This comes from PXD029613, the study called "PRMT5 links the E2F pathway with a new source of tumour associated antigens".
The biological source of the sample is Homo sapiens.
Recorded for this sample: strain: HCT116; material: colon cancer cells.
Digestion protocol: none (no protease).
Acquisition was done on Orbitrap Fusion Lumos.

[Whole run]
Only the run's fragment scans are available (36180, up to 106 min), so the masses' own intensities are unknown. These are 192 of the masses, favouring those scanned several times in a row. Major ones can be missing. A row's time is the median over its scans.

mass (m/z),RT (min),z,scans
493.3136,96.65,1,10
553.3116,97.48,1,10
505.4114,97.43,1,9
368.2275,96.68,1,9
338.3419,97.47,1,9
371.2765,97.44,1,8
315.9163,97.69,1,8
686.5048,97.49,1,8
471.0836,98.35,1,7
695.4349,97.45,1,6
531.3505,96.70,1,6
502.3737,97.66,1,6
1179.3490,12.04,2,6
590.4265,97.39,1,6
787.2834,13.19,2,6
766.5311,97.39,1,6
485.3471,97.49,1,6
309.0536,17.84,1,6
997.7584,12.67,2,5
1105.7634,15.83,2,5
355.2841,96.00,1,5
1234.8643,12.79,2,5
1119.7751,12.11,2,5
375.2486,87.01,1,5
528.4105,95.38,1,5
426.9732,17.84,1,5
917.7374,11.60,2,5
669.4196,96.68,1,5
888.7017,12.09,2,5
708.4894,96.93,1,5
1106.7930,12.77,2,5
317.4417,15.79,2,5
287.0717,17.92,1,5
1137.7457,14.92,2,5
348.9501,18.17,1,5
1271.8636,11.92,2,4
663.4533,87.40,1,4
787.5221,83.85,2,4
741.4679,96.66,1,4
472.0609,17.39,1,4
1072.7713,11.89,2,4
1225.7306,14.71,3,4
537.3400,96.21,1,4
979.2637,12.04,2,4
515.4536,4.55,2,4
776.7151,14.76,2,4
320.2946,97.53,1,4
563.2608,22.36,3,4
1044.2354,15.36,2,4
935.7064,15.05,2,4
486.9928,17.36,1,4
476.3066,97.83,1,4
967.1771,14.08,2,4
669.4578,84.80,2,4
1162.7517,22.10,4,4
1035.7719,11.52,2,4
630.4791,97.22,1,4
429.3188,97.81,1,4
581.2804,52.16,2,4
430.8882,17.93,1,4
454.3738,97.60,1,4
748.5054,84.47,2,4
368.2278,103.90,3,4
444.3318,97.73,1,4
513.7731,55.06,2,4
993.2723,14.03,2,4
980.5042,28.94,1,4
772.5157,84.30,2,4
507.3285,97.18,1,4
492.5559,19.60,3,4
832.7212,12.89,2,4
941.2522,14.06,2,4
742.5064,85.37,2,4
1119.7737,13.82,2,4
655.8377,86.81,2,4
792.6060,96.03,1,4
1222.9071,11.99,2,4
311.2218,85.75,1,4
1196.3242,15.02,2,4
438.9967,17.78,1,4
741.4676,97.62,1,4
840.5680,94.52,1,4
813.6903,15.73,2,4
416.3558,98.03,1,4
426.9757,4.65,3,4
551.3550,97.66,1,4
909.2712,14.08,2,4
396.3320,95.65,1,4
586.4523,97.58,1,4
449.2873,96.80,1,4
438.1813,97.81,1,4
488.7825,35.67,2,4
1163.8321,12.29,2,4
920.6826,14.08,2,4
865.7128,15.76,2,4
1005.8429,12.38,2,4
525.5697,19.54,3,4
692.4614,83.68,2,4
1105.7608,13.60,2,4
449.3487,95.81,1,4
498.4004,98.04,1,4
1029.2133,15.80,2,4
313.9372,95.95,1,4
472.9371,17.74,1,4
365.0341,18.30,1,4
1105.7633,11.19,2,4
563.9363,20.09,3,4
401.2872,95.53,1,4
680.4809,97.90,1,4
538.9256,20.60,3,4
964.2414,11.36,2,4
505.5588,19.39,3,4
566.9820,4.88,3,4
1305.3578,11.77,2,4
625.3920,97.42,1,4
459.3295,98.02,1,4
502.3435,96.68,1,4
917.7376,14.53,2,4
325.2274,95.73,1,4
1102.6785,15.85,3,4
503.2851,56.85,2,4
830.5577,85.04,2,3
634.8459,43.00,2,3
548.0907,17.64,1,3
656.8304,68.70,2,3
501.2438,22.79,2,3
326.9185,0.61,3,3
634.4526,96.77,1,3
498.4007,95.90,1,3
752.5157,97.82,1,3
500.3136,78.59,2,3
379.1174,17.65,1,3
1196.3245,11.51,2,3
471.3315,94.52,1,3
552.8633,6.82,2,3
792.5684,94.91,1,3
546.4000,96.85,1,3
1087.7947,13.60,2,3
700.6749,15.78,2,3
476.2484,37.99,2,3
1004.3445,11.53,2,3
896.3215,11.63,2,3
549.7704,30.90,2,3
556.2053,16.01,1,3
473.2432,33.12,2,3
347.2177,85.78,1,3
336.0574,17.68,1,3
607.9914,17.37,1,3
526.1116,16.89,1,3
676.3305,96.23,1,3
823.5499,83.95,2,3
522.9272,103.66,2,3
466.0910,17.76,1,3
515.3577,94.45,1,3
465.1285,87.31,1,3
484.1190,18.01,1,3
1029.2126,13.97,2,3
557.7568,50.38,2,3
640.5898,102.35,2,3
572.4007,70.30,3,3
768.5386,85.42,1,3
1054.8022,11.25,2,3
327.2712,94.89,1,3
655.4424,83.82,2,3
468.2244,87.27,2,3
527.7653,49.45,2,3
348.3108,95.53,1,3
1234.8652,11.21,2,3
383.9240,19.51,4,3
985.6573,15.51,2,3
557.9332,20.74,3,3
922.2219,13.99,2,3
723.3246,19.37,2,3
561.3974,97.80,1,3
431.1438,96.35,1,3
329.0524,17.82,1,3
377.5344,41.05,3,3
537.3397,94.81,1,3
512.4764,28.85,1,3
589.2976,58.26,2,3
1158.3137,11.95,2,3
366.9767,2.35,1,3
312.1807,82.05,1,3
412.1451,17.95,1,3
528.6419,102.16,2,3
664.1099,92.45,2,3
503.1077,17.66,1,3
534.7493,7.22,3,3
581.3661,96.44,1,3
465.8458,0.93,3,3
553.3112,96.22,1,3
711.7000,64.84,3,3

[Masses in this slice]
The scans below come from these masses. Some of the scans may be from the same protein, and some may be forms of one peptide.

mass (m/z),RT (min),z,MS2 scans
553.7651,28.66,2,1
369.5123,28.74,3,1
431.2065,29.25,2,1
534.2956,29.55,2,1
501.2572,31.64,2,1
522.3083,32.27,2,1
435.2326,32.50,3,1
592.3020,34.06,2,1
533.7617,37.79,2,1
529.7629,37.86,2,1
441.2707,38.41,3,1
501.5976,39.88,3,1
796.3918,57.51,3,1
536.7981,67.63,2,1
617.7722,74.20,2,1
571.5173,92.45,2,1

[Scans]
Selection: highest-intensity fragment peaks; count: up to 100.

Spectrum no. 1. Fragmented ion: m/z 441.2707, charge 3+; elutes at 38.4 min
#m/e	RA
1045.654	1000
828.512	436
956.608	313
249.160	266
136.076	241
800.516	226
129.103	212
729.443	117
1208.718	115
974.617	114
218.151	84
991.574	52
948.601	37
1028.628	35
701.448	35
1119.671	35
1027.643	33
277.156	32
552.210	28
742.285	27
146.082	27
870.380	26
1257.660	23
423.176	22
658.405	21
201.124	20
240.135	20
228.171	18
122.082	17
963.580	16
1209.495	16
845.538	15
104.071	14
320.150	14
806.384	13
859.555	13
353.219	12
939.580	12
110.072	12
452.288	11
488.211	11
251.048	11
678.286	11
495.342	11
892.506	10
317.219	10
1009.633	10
Annotated peaks: 1045.654 (y9), 249.160 (a2), 136.076 (imm(Y)), 729.443 (int. PLRKYA), 1208.718 (y10), 218.151 (y2), 948.601 (y8), 1028.628 (y9-NH3), 277.156 (b2), 658.405 (int. PLRKY), 201.124 (y2-NH3), 228.171 (int. VK), 495.342 (int. PLRK), 317.219 (y3)
Leading candidate: LYPLRKYAVKA
Estimated confidence: very strong
Protein: Large ribosomal subunit protein uL29 (RPL35, P42766)

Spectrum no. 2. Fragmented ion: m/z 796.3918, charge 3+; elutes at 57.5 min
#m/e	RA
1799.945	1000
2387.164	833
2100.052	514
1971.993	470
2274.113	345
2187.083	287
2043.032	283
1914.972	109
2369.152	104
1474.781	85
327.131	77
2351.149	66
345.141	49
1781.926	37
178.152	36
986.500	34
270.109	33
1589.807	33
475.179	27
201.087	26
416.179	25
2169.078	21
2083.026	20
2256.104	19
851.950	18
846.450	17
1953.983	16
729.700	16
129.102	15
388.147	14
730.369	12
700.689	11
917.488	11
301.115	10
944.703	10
Annotated peaks: 1799.945 (y16), 2387.164 (p), 2100.052 (y20), 1971.993 (y18), 2274.113 (y22), 2187.083 (y21), 2043.032 (y19), 1914.972 (y17), 1474.781 (y13), 327.131 (b4-H2O), 345.141 (b4), 1781.926 (y16-H2O), 986.500 (y18^2), 270.109 (b3-H2O), 1589.807 (y14), 201.087 (b2), 416.179 (b5), 2169.078 (y21-H2O), 2083.026 (y20-NH3), 2256.104 (y22-H2O), 851.950 (y15^2), 846.450 (y7), 1953.983 (y18-H2O), 729.700 (y21^3), 700.689 (y20^3), 917.488 (y8), 301.115 (int. GAGD)
Leading candidate: (ac)-ASSGAGDPLDSKRGEAPFAQRID
Estimated confidence: very strong
Protein: Cytochrome c oxidase assembly factor 3 homolog, mitochondrial (COA3, Q9Y2R0)

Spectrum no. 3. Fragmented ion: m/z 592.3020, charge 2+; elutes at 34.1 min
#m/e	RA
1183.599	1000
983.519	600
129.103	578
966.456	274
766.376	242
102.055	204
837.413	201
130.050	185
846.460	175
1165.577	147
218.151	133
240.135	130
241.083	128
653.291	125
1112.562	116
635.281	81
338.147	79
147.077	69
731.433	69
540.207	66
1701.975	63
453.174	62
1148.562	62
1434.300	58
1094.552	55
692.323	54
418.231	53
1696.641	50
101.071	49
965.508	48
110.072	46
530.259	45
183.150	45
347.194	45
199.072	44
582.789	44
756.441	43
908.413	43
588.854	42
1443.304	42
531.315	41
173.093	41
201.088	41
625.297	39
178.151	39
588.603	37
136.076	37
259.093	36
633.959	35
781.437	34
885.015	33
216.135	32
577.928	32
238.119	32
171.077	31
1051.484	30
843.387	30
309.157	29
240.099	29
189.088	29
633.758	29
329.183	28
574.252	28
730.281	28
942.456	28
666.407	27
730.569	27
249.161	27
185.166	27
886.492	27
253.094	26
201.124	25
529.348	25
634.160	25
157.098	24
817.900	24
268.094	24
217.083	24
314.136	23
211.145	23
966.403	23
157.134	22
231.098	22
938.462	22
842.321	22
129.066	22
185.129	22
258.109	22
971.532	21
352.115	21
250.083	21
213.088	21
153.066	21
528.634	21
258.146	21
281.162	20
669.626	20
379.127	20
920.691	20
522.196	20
Annotated peaks: 1183.599 (p), 983.519 (y9), 966.456 (b9), 766.376 (b7), 102.055 (imm(E)), 837.413 (b8), 846.460 (y8), 218.151 (y2), 653.291 (b6), 1112.562 (y10), 635.281 (b6-H2O), 338.147 (b3), 731.433 (y7), 540.207 (b5), 453.174 (b4), 1094.552 (b10), 418.231 (y4), 965.508 (y9-H2O), 110.072 (imm(H)), 347.194 (y3), 531.315 (y5), 173.093 (a2), 201.088 (b2), 625.297 (a6), 329.183 (y3-H2O), 201.124 (y2-NH3), 938.462 (a9), 522.196 (b5-H2O)
Leading candidate: AEHDSILAEKA
Estimated confidence: very strong
Protein: Threonine--tRNA ligase 1, cytoplasmic (TARS1, P26639)

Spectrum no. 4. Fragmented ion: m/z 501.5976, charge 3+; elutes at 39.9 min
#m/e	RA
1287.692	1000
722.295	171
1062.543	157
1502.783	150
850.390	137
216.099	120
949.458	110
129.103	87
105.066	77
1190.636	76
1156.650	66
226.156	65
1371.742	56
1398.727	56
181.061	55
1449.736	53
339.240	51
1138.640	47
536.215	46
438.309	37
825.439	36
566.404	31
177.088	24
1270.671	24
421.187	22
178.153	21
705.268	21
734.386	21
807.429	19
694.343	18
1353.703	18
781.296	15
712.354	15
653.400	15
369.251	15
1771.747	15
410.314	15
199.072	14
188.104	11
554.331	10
Annotated peaks: 1287.692 (y10), 722.295 (y5), 1062.543 (y8), 1502.783 (p), 850.390 (y6), 216.099 (b2), 949.458 (y7), 1190.636 (y9), 226.156 (int. PK), 1398.727 (y11-NH3), 339.240 (int. PKI), 536.215 (y4), 438.309 (int. PKIV), 566.404 (int. PKIVK), 1270.671 (y10-NH3), 421.187 (y3), 705.268 (y5-NH3), 653.400 (b6), 199.072 (b2-NH3), 188.104 (a2), 554.331 (b5)
Leading candidate: SQPKIVKWDRDM
Estimated confidence: very strong
Protein: Beta-2-microglobulin (B2M, P61769)

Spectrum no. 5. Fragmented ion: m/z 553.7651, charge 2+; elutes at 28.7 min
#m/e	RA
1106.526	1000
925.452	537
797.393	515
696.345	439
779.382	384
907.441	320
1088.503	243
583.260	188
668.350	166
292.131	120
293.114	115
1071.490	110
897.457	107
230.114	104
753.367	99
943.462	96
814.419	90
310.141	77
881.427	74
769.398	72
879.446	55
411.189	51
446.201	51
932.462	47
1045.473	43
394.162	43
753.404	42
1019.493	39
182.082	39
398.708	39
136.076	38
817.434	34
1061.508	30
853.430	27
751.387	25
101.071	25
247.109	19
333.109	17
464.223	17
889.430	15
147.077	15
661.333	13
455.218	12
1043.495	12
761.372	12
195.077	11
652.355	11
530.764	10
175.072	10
Annotated peaks: 1106.526 (p), 925.452 (b8), 797.393 (b7), 696.345 (b6), 779.382 (b7-H2O), 907.441 (b8-H2O), 583.260 (b5), 668.350 (a6), 292.131 (b5^2), 293.114 (y2-NH3), 897.457 (a8), 230.114 (int. TQ), 310.141 (y2), 769.398 (a7), 411.189 (y3), 446.201 (b4), 932.462 (y7), 394.162 (y3-NH3), 1019.493 (y8), 182.082 (y1), 136.076 (imm(Y)), 817.434 (y6), 101.071 (imm(Q)), 147.077 (a2), 661.333 (y5), 175.072 (b2)
Leading candidate: SSDRHLTQY
Estimated confidence: very strong
Protein: Chromodomain-helicase-DNA-binding protein 1 (CHD1, O14646)

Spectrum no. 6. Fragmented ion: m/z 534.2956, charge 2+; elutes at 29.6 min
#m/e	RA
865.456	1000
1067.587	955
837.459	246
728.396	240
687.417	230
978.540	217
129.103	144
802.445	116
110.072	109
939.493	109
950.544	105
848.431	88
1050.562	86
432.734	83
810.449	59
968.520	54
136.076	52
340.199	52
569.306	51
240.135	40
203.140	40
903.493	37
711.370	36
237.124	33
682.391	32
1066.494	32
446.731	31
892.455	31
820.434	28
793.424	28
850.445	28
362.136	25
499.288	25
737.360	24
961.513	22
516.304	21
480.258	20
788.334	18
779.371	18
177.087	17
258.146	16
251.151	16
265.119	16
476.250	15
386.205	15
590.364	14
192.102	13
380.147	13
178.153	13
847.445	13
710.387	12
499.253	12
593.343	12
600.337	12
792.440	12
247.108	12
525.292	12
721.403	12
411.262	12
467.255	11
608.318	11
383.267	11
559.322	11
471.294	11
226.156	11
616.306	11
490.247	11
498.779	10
Annotated peaks: 865.456 (b7), 1067.587 (p), 837.459 (a7), 728.396 (b6), 978.540 (b8), 110.072 (imm(H)), 939.493 (y8), 950.544 (a8), 848.431 (b7-NH3), 810.449 (y7), 340.199 (y3), 569.306 (y5), 240.135 (b2-H2O), 203.140 (y2), 711.370 (b6-NH3), 682.391 (y6), 793.424 (y7-NH3), 499.288 (b4), 961.513 (b8-NH3), 480.258 (int. ITQH), 258.146 (b2), 251.151 (int. HI), 386.205 (b3), 847.445 (b7-H2O), 710.387 (b6-H2O), 600.337 (b5), 792.440 (y7-H2O), 525.292 (p-H2O^2), 471.294 (a4)
Leading candidate: KEQITQHIA
Estimated confidence: very strong
Protein: DNA ligase 3 (LIG3, P49916)

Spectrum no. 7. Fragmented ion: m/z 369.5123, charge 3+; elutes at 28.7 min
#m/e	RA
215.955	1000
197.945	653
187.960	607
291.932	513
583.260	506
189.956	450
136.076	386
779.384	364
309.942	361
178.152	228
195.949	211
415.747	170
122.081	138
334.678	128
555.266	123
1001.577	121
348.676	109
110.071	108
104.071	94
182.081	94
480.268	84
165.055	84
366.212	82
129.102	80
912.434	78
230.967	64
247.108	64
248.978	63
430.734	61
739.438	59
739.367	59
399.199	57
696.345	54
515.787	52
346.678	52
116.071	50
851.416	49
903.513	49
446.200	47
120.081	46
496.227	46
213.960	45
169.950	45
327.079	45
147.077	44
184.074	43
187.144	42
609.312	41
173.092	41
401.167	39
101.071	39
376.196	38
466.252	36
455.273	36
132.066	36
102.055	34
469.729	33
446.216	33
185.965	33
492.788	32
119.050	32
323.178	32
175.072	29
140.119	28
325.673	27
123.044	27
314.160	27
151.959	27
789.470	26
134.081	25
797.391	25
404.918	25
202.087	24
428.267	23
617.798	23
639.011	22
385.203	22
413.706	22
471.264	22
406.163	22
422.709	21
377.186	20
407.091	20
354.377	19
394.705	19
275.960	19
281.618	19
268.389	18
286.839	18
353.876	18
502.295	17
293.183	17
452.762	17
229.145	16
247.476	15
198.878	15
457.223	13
Same neutral mass as scan 5, in a different charge state and at about the same time. Recurring here: scan 5's b2, b4, b5, b6, b7 and y1.
Annotated peaks: 583.260 (b5), 136.076 (imm(Y)), 779.384 (b7-H2O), 555.266 (a5), 348.676 (b6^2), 110.071 (imm(H)), 182.081 (y1), 399.199 (b7^2), 696.345 (b6), 446.200 (b4), 147.077 (a2), 101.071 (imm(Q)), 175.072 (b2), 797.391 (b7)
Leading candidate: SSDRHLTQY
Estimated confidence: very strong
Protein: Chromodomain-helicase-DNA-binding protein 1 (CHD1, O14646)

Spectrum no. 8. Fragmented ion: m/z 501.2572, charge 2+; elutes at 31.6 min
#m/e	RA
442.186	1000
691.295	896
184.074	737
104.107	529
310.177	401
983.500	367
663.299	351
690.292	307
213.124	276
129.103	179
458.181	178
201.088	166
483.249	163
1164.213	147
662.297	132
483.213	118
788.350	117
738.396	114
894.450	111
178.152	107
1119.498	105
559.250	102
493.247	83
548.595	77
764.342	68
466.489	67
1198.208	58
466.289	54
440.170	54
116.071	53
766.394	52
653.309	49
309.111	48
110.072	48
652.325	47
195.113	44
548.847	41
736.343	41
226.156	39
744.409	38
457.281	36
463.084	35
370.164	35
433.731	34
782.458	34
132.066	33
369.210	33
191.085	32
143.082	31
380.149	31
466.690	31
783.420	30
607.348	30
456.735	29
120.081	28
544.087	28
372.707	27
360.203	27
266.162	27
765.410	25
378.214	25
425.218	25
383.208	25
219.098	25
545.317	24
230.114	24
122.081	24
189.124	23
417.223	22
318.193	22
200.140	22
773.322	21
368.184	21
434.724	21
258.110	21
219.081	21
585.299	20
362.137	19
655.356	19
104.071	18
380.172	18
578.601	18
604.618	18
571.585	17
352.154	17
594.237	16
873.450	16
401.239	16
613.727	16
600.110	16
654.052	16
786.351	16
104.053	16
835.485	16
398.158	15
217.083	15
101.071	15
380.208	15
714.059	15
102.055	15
Annotated peaks: 201.088 (y2-H2O), 894.450 (b7-H2O), 766.394 (b6-NH3), 653.309 (b5-NH3), 110.072 (imm(H)), 652.325 (b5-H2O), 744.409 (y6), 783.420 (b6), 607.348 (y5), 456.735 (b7^2), 120.081 (imm(F)), 372.707 (y6^2), 765.410 (b6-H2O), 383.208 (b6-H2O^2), 219.098 (y2), 230.114 (a2), 258.110 (b2), 873.450 (y7), 101.071 (a1), 102.055 (imm(E))
Leading candidate: QEHKFIEA
Estimated confidence: strong
Protein: Disks large homolog 1 (DLG1, Q12959) (or a close relative)

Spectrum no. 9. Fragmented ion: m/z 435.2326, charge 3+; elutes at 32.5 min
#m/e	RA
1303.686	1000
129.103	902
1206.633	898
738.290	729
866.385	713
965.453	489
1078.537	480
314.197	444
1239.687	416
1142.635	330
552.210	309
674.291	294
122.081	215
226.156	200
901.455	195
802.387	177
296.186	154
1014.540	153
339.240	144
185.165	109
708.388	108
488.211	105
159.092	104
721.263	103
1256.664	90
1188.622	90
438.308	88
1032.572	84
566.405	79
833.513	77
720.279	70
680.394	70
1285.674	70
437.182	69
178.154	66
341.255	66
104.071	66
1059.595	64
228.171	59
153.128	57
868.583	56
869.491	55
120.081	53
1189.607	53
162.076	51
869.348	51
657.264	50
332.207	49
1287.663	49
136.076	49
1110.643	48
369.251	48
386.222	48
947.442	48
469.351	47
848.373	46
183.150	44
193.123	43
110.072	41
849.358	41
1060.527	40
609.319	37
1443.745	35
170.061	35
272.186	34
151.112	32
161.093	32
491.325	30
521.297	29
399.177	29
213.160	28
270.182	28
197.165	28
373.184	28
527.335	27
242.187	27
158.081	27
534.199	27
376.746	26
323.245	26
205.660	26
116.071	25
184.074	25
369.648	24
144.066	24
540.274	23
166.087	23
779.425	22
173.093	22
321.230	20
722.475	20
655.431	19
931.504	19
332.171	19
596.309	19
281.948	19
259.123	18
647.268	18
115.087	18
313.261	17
Annotated peaks: 1303.686 (p), 1206.633 (y9), 738.290 (y5), 866.385 (y6), 965.453 (y7), 1078.537 (y8), 1142.635 (y9-CH4SO), 552.210 (y4), 674.291 (y5-CH4SO), 226.156 (b2), 901.455 (y7-CH4SO), 802.387 (y6-CH4SO), 1014.540 (y8-CH4SO), 339.240 (b3), 185.165 (int. IV-CO), 488.211 (y4-CH4SO), 159.092 (imm(W)), 721.263 (y5-NH3), 1188.622 (y9-H2O), 438.308 (b4), 566.405 (b5), 720.279 (y5-H2O), 437.182 (y3), 341.255 (int. KIV), 228.171 (int. VK), 1189.607 (y9-NH3), 947.442 (y7-H2O), 469.351 (int. KIVK), 848.373 (y6-H2O), 849.358 (y6-NH3), 1060.527 (y8-H2O), 213.160 (int. IV), 373.184 (y3-CH4SO), 527.335 (int. IVKW), 242.187 (int. KI), 534.199 (y4-H2O), 376.746 (b6^2), 369.648 (y5^2), 321.230 (b3-H2O)
Leading candidate: PKIVKWDRDM(ox)
Estimated confidence: very strong
Protein: Beta-2-microglobulin (B2M, P61769)

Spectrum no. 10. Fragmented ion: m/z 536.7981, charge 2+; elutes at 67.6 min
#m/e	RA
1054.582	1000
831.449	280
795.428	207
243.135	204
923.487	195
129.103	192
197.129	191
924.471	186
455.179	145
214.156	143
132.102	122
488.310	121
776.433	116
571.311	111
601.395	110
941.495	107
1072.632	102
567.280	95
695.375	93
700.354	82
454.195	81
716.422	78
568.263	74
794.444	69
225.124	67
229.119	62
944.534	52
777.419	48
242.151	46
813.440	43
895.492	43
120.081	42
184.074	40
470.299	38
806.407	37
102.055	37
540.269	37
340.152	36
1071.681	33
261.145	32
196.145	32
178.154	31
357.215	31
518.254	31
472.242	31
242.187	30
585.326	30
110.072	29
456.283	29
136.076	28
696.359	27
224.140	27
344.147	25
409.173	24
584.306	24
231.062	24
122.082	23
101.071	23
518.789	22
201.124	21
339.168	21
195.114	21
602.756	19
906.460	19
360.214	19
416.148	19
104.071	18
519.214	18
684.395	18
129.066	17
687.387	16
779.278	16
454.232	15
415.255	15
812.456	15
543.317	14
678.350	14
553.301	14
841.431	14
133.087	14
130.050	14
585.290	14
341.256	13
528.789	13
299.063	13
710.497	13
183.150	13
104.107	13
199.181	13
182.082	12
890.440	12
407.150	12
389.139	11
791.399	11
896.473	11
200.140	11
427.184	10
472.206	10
Annotated peaks: 831.449 (y7), 795.428 (b7-NH3), 243.135 (y2-H2O), 923.487 (b8-H2O), 924.471 (b8-NH3), 455.179 (b4-NH3), 214.156 (a2), 132.102 (y1), 488.310 (y4), 601.395 (y5), 941.495 (b8), 567.280 (b5-H2O), 695.375 (b6-H2O), 454.195 (b4-H2O), 716.422 (y6), 568.263 (b5-NH3), 794.444 (b7-H2O), 225.124 (b2-NH3), 229.119 (int. LD), 944.534 (y8), 242.151 (b2), 813.440 (y7-H2O), 470.299 (y4-H2O), 102.055 (imm(E)), 340.152 (b3-NH3), 261.145 (y2), 357.215 (int. DLK), 472.242 (int. DDLK), 242.187 (int. LK), 456.283 (int. DLKV), 696.359 (b6-NH3), 224.140 (b2-H2O), 344.147 (int. LDD), 231.062 (int. DD), 101.071 (a1), 201.124 (int. LD-CO), 339.168 (b3-H2O), 360.214 (y3), 812.456 (b7), 585.290 (b5), 341.256 (int. LKV), 472.206 (b4)
Leading candidate: QLDDLKVEL
Estimated confidence: very strong
Protein: Large ribosomal subunit protein uL29 (RPL35, P42766)

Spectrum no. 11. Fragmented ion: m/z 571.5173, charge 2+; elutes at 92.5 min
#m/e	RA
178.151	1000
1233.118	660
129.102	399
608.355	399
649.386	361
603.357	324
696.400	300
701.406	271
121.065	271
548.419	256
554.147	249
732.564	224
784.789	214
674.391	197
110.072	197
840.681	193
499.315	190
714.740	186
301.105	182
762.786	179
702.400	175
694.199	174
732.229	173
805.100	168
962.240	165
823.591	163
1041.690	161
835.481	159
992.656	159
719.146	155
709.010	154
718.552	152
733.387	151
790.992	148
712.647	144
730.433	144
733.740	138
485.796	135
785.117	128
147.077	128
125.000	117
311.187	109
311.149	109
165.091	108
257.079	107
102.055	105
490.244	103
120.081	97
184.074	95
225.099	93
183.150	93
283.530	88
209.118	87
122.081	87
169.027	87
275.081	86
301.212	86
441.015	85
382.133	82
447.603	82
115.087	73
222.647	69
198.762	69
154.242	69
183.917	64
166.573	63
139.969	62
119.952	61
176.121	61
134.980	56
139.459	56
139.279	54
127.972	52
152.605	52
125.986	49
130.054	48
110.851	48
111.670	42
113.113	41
Annotated peaks: no ion series assigned
Leading candidate: no confident match

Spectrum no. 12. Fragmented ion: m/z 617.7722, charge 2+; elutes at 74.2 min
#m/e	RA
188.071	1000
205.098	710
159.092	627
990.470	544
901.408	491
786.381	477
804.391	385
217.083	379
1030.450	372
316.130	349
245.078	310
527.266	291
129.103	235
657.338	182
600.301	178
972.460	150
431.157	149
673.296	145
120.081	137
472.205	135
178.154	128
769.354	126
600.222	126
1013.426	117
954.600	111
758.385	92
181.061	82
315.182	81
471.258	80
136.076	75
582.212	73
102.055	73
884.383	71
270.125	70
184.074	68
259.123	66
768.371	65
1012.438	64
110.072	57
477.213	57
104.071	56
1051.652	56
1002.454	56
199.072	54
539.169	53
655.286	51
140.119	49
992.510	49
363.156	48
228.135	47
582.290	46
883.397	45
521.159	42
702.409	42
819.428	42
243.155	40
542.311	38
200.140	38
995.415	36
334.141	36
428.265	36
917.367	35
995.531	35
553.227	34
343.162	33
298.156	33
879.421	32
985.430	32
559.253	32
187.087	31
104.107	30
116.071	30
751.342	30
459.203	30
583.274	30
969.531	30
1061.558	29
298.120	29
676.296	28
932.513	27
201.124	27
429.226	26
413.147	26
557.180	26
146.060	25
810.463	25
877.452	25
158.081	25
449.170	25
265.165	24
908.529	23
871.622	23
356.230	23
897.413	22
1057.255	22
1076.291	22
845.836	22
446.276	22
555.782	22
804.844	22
Annotated peaks: 205.098 (y1), 159.092 (imm(W)), 990.470 (y7), 901.408 (b7), 786.381 (b6), 804.391 (y6), 217.083 (a2), 1030.450 (b8), 316.130 (y2-H2O), 245.078 (b2), 972.460 (y7-H2O), 431.157 (b3), 673.296 (b5), 472.205 (int. NLDE), 769.354 (b6-NH3), 1013.426 (b8-NH3), 758.385 (a6), 315.182 (int. WK), 471.258 (int. KNLD), 102.055 (imm(E)), 884.383 (b7-NH3), 768.371 (b6-H2O), 1012.438 (b8-H2O), 1002.454 (a8), 655.286 (b5-H2O), 228.135 (int. NL), 883.397 (b7-H2O), 542.311 (int. WKNL), 200.140 (int. NL-CO), 334.141 (y2), 343.162 (int. NLD), 559.253 (b4), 187.087 (y1-H2O), 676.296 (y5), 429.226 (int. WKN), 413.147 (b3-H2O), 449.170 (y3), 356.230 (int. KNL)
Leading candidate: DEWKNLDEW
Estimated confidence: very strong
Protein: Zinc finger protein 282 (ZNF282, Q9UDV7)

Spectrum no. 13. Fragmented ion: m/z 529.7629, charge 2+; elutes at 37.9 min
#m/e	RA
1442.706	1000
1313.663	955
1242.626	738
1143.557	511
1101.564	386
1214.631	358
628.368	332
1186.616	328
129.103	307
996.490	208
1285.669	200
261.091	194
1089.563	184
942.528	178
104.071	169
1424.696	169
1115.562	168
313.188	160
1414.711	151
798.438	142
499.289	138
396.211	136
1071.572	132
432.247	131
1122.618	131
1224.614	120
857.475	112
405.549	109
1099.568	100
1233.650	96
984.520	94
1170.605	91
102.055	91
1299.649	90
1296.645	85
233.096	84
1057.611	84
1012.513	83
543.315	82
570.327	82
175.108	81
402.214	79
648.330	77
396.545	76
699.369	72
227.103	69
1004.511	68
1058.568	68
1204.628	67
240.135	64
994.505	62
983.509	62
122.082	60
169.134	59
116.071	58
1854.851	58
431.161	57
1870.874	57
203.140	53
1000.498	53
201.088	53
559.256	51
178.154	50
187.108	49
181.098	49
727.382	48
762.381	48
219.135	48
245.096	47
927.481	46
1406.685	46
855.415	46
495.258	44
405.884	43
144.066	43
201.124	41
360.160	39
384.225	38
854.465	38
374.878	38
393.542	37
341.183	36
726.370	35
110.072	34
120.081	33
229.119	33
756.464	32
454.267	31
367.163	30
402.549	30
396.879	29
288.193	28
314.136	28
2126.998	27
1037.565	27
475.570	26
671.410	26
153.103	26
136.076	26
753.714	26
Annotated peaks: 261.091 (b2), 798.438 (y8), 499.289 (y5), 102.055 (imm(E)), 233.096 (a2), 570.327 (y6), 699.369 (y7), 187.108 (y2), 927.481 (y9), 360.160 (b3), 384.225 (y4-H2O), 341.183 (y7-H2O^2)
Leading candidate: MEVEAPSKPA
Estimated confidence: strong
Protein: Uncharacterized protein C11orf98 (C11orf98, E9PRG8)

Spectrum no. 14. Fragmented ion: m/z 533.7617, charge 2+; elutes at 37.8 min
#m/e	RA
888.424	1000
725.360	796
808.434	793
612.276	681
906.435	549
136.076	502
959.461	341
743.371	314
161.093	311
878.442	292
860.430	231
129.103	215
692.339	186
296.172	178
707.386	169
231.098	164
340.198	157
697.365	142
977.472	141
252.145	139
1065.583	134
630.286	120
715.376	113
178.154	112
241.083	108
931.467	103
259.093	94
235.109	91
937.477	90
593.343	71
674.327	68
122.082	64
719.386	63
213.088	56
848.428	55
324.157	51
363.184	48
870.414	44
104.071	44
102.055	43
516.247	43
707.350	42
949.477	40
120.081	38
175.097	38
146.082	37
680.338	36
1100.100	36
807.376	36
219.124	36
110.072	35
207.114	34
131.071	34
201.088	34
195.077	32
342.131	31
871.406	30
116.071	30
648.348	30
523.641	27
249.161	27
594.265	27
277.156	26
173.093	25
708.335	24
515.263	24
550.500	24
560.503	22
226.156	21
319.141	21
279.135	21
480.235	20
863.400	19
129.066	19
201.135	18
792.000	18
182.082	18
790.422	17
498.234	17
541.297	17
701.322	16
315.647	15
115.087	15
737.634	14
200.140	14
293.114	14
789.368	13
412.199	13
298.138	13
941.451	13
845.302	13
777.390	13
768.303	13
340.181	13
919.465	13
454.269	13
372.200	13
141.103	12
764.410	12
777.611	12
Annotated peaks: 888.424 (b7-H2O), 725.360 (b6-H2O), 808.434 (y7), 612.276 (b5-H2O), 906.435 (b7), 136.076 (imm(Y)), 959.461 (b8-H2O), 743.371 (b6), 161.093 (y2), 878.442 (a7), 707.386 (y6), 231.098 (a2), 977.472 (b8), 630.286 (b5), 715.376 (a6), 241.083 (b2-H2O), 259.093 (b2), 235.109 (int. YA), 937.477 (y8), 593.343 (y5), 324.157 (y3), 363.184 (b6-H2O^2), 102.055 (a1), 949.477 (a8), 207.114 (int. YA-CO), 342.131 (b3-H2O), 249.161 (int. LY-CO), 277.156 (int. LY), 480.235 (b8-H2O^2), 790.422 (y7-H2O), 315.647 (b5^2), 919.465 (y8-H2O), 372.200 (int. TNR)
Leading candidate: EETNRLYAA
Estimated confidence: very strong
Protein: Cullin-4B (CUL4B, Q13620)

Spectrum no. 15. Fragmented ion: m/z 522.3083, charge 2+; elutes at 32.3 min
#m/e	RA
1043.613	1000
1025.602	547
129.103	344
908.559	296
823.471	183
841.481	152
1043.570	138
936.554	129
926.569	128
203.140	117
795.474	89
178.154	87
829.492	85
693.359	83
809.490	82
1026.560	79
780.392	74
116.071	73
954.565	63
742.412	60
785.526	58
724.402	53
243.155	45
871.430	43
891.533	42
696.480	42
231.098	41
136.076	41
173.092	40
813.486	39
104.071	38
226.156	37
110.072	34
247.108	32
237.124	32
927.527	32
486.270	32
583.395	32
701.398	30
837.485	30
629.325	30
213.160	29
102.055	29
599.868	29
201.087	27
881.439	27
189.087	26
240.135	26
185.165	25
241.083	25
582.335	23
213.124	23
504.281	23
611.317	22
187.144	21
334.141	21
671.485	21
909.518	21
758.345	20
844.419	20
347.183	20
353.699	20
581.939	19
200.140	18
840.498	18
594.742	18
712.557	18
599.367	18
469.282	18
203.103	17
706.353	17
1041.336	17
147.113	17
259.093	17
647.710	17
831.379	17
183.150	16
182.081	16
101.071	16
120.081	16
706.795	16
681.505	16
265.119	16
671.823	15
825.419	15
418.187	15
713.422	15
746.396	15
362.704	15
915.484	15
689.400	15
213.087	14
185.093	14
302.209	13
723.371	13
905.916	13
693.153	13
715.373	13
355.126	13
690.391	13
Annotated peaks: 1043.613 (p), 823.471 (b7-H2O), 841.481 (b7), 936.554 (b8-H2O), 926.569 (a8), 203.140 (y2), 954.565 (b8), 742.412 (b6), 785.526 (y7), 724.402 (b6-H2O), 231.098 (a2), 813.486 (a7), 629.325 (b5), 102.055 (a1), 241.083 (b2-H2O), 611.317 (b5-H2O), 671.485 (y6), 259.093 (b2), 362.704 (b6-H2O^2), 302.209 (y3), 355.126 (b3-H2O)
Leading candidate: EENKKIVLA
Estimated confidence: strong
Protein: Threonylcarbamoyladenosine tRNA methylthiotransferase (CDKAL1, Q5VV42)

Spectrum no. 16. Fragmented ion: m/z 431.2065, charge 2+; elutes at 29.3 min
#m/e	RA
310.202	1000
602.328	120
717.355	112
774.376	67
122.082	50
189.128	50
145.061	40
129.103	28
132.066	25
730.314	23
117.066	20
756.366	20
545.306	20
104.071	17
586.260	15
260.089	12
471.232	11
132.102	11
Annotated peaks: 602.328 (y6), 717.355 (y7), 774.376 (y8), 145.061 (b2), 730.314 (b8), 117.066 (a2), 756.366 (y8-H2O), 545.306 (y5), 260.089 (b3), 132.102 (y1)
Leading candidate: SGDGGRAEL
Estimated confidence: strong
Lower-ranked matches: SGDGEARGL (very weak)
More than one peptide fits the precursor and some of the fragments.
Protein: Threonine--tRNA ligase 1, cytoplasmic (TARS1, P26639)

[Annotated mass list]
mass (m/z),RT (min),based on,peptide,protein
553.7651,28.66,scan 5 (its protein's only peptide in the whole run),SSDRHLTQY,CHD1 (rests on one peptide)
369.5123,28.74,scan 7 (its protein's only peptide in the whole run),SSDRHLTQY,CHD1 (rests on one peptide)
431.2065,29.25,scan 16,SGDGGRAEL,TARS1
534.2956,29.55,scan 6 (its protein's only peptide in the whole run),KEQITQHIA,LIG3 (rests on one peptide)
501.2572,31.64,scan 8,QEHKFIEA,DLG1 (or a close relative)
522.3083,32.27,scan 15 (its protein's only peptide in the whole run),EENKKIVLA,CDKAL1 (rests on one peptide)
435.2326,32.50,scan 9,PKIVKWDRDM(ox),B2M
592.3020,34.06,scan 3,AEHDSILAEKA,TARS1
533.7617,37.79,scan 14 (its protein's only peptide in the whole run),EETNRLYAA,CUL4B (rests on one peptide)
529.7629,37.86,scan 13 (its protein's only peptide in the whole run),MEVEAPSKPA,C11orf98 (rests on one peptide)
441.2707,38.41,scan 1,LYPLRKYAVKA,RPL35
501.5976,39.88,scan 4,SQPKIVKWDRDM,B2M
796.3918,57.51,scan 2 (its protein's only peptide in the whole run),(ac)-ASSGAGDPLDSKRGEAPFAQRID,COA3 (rests on one peptide)
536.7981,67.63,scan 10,QLDDLKVEL,RPL35
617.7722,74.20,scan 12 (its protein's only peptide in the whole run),DEWKNLDEW,ZNF282 (rests on one peptide)
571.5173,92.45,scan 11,unknown,-

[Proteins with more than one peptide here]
- Scans 1 and 10: 2 peptides of Large ribosomal subunit protein uL29 (RPL35, P42766). These scans cover residues 20-28 and 113-123 of its 123 residues.
- Scans 3 and 16: 2 peptides of Threonine--tRNA ligase 1, cytoplasmic (TARS1, P26639). These scans cover residues 39-47 and 66-76 of its 723 residues.
- Scans 4 and 9: 2 peptides of Beta-2-microglobulin (B2M, P61769). These scans cover residues 108-119 of its 119 residues.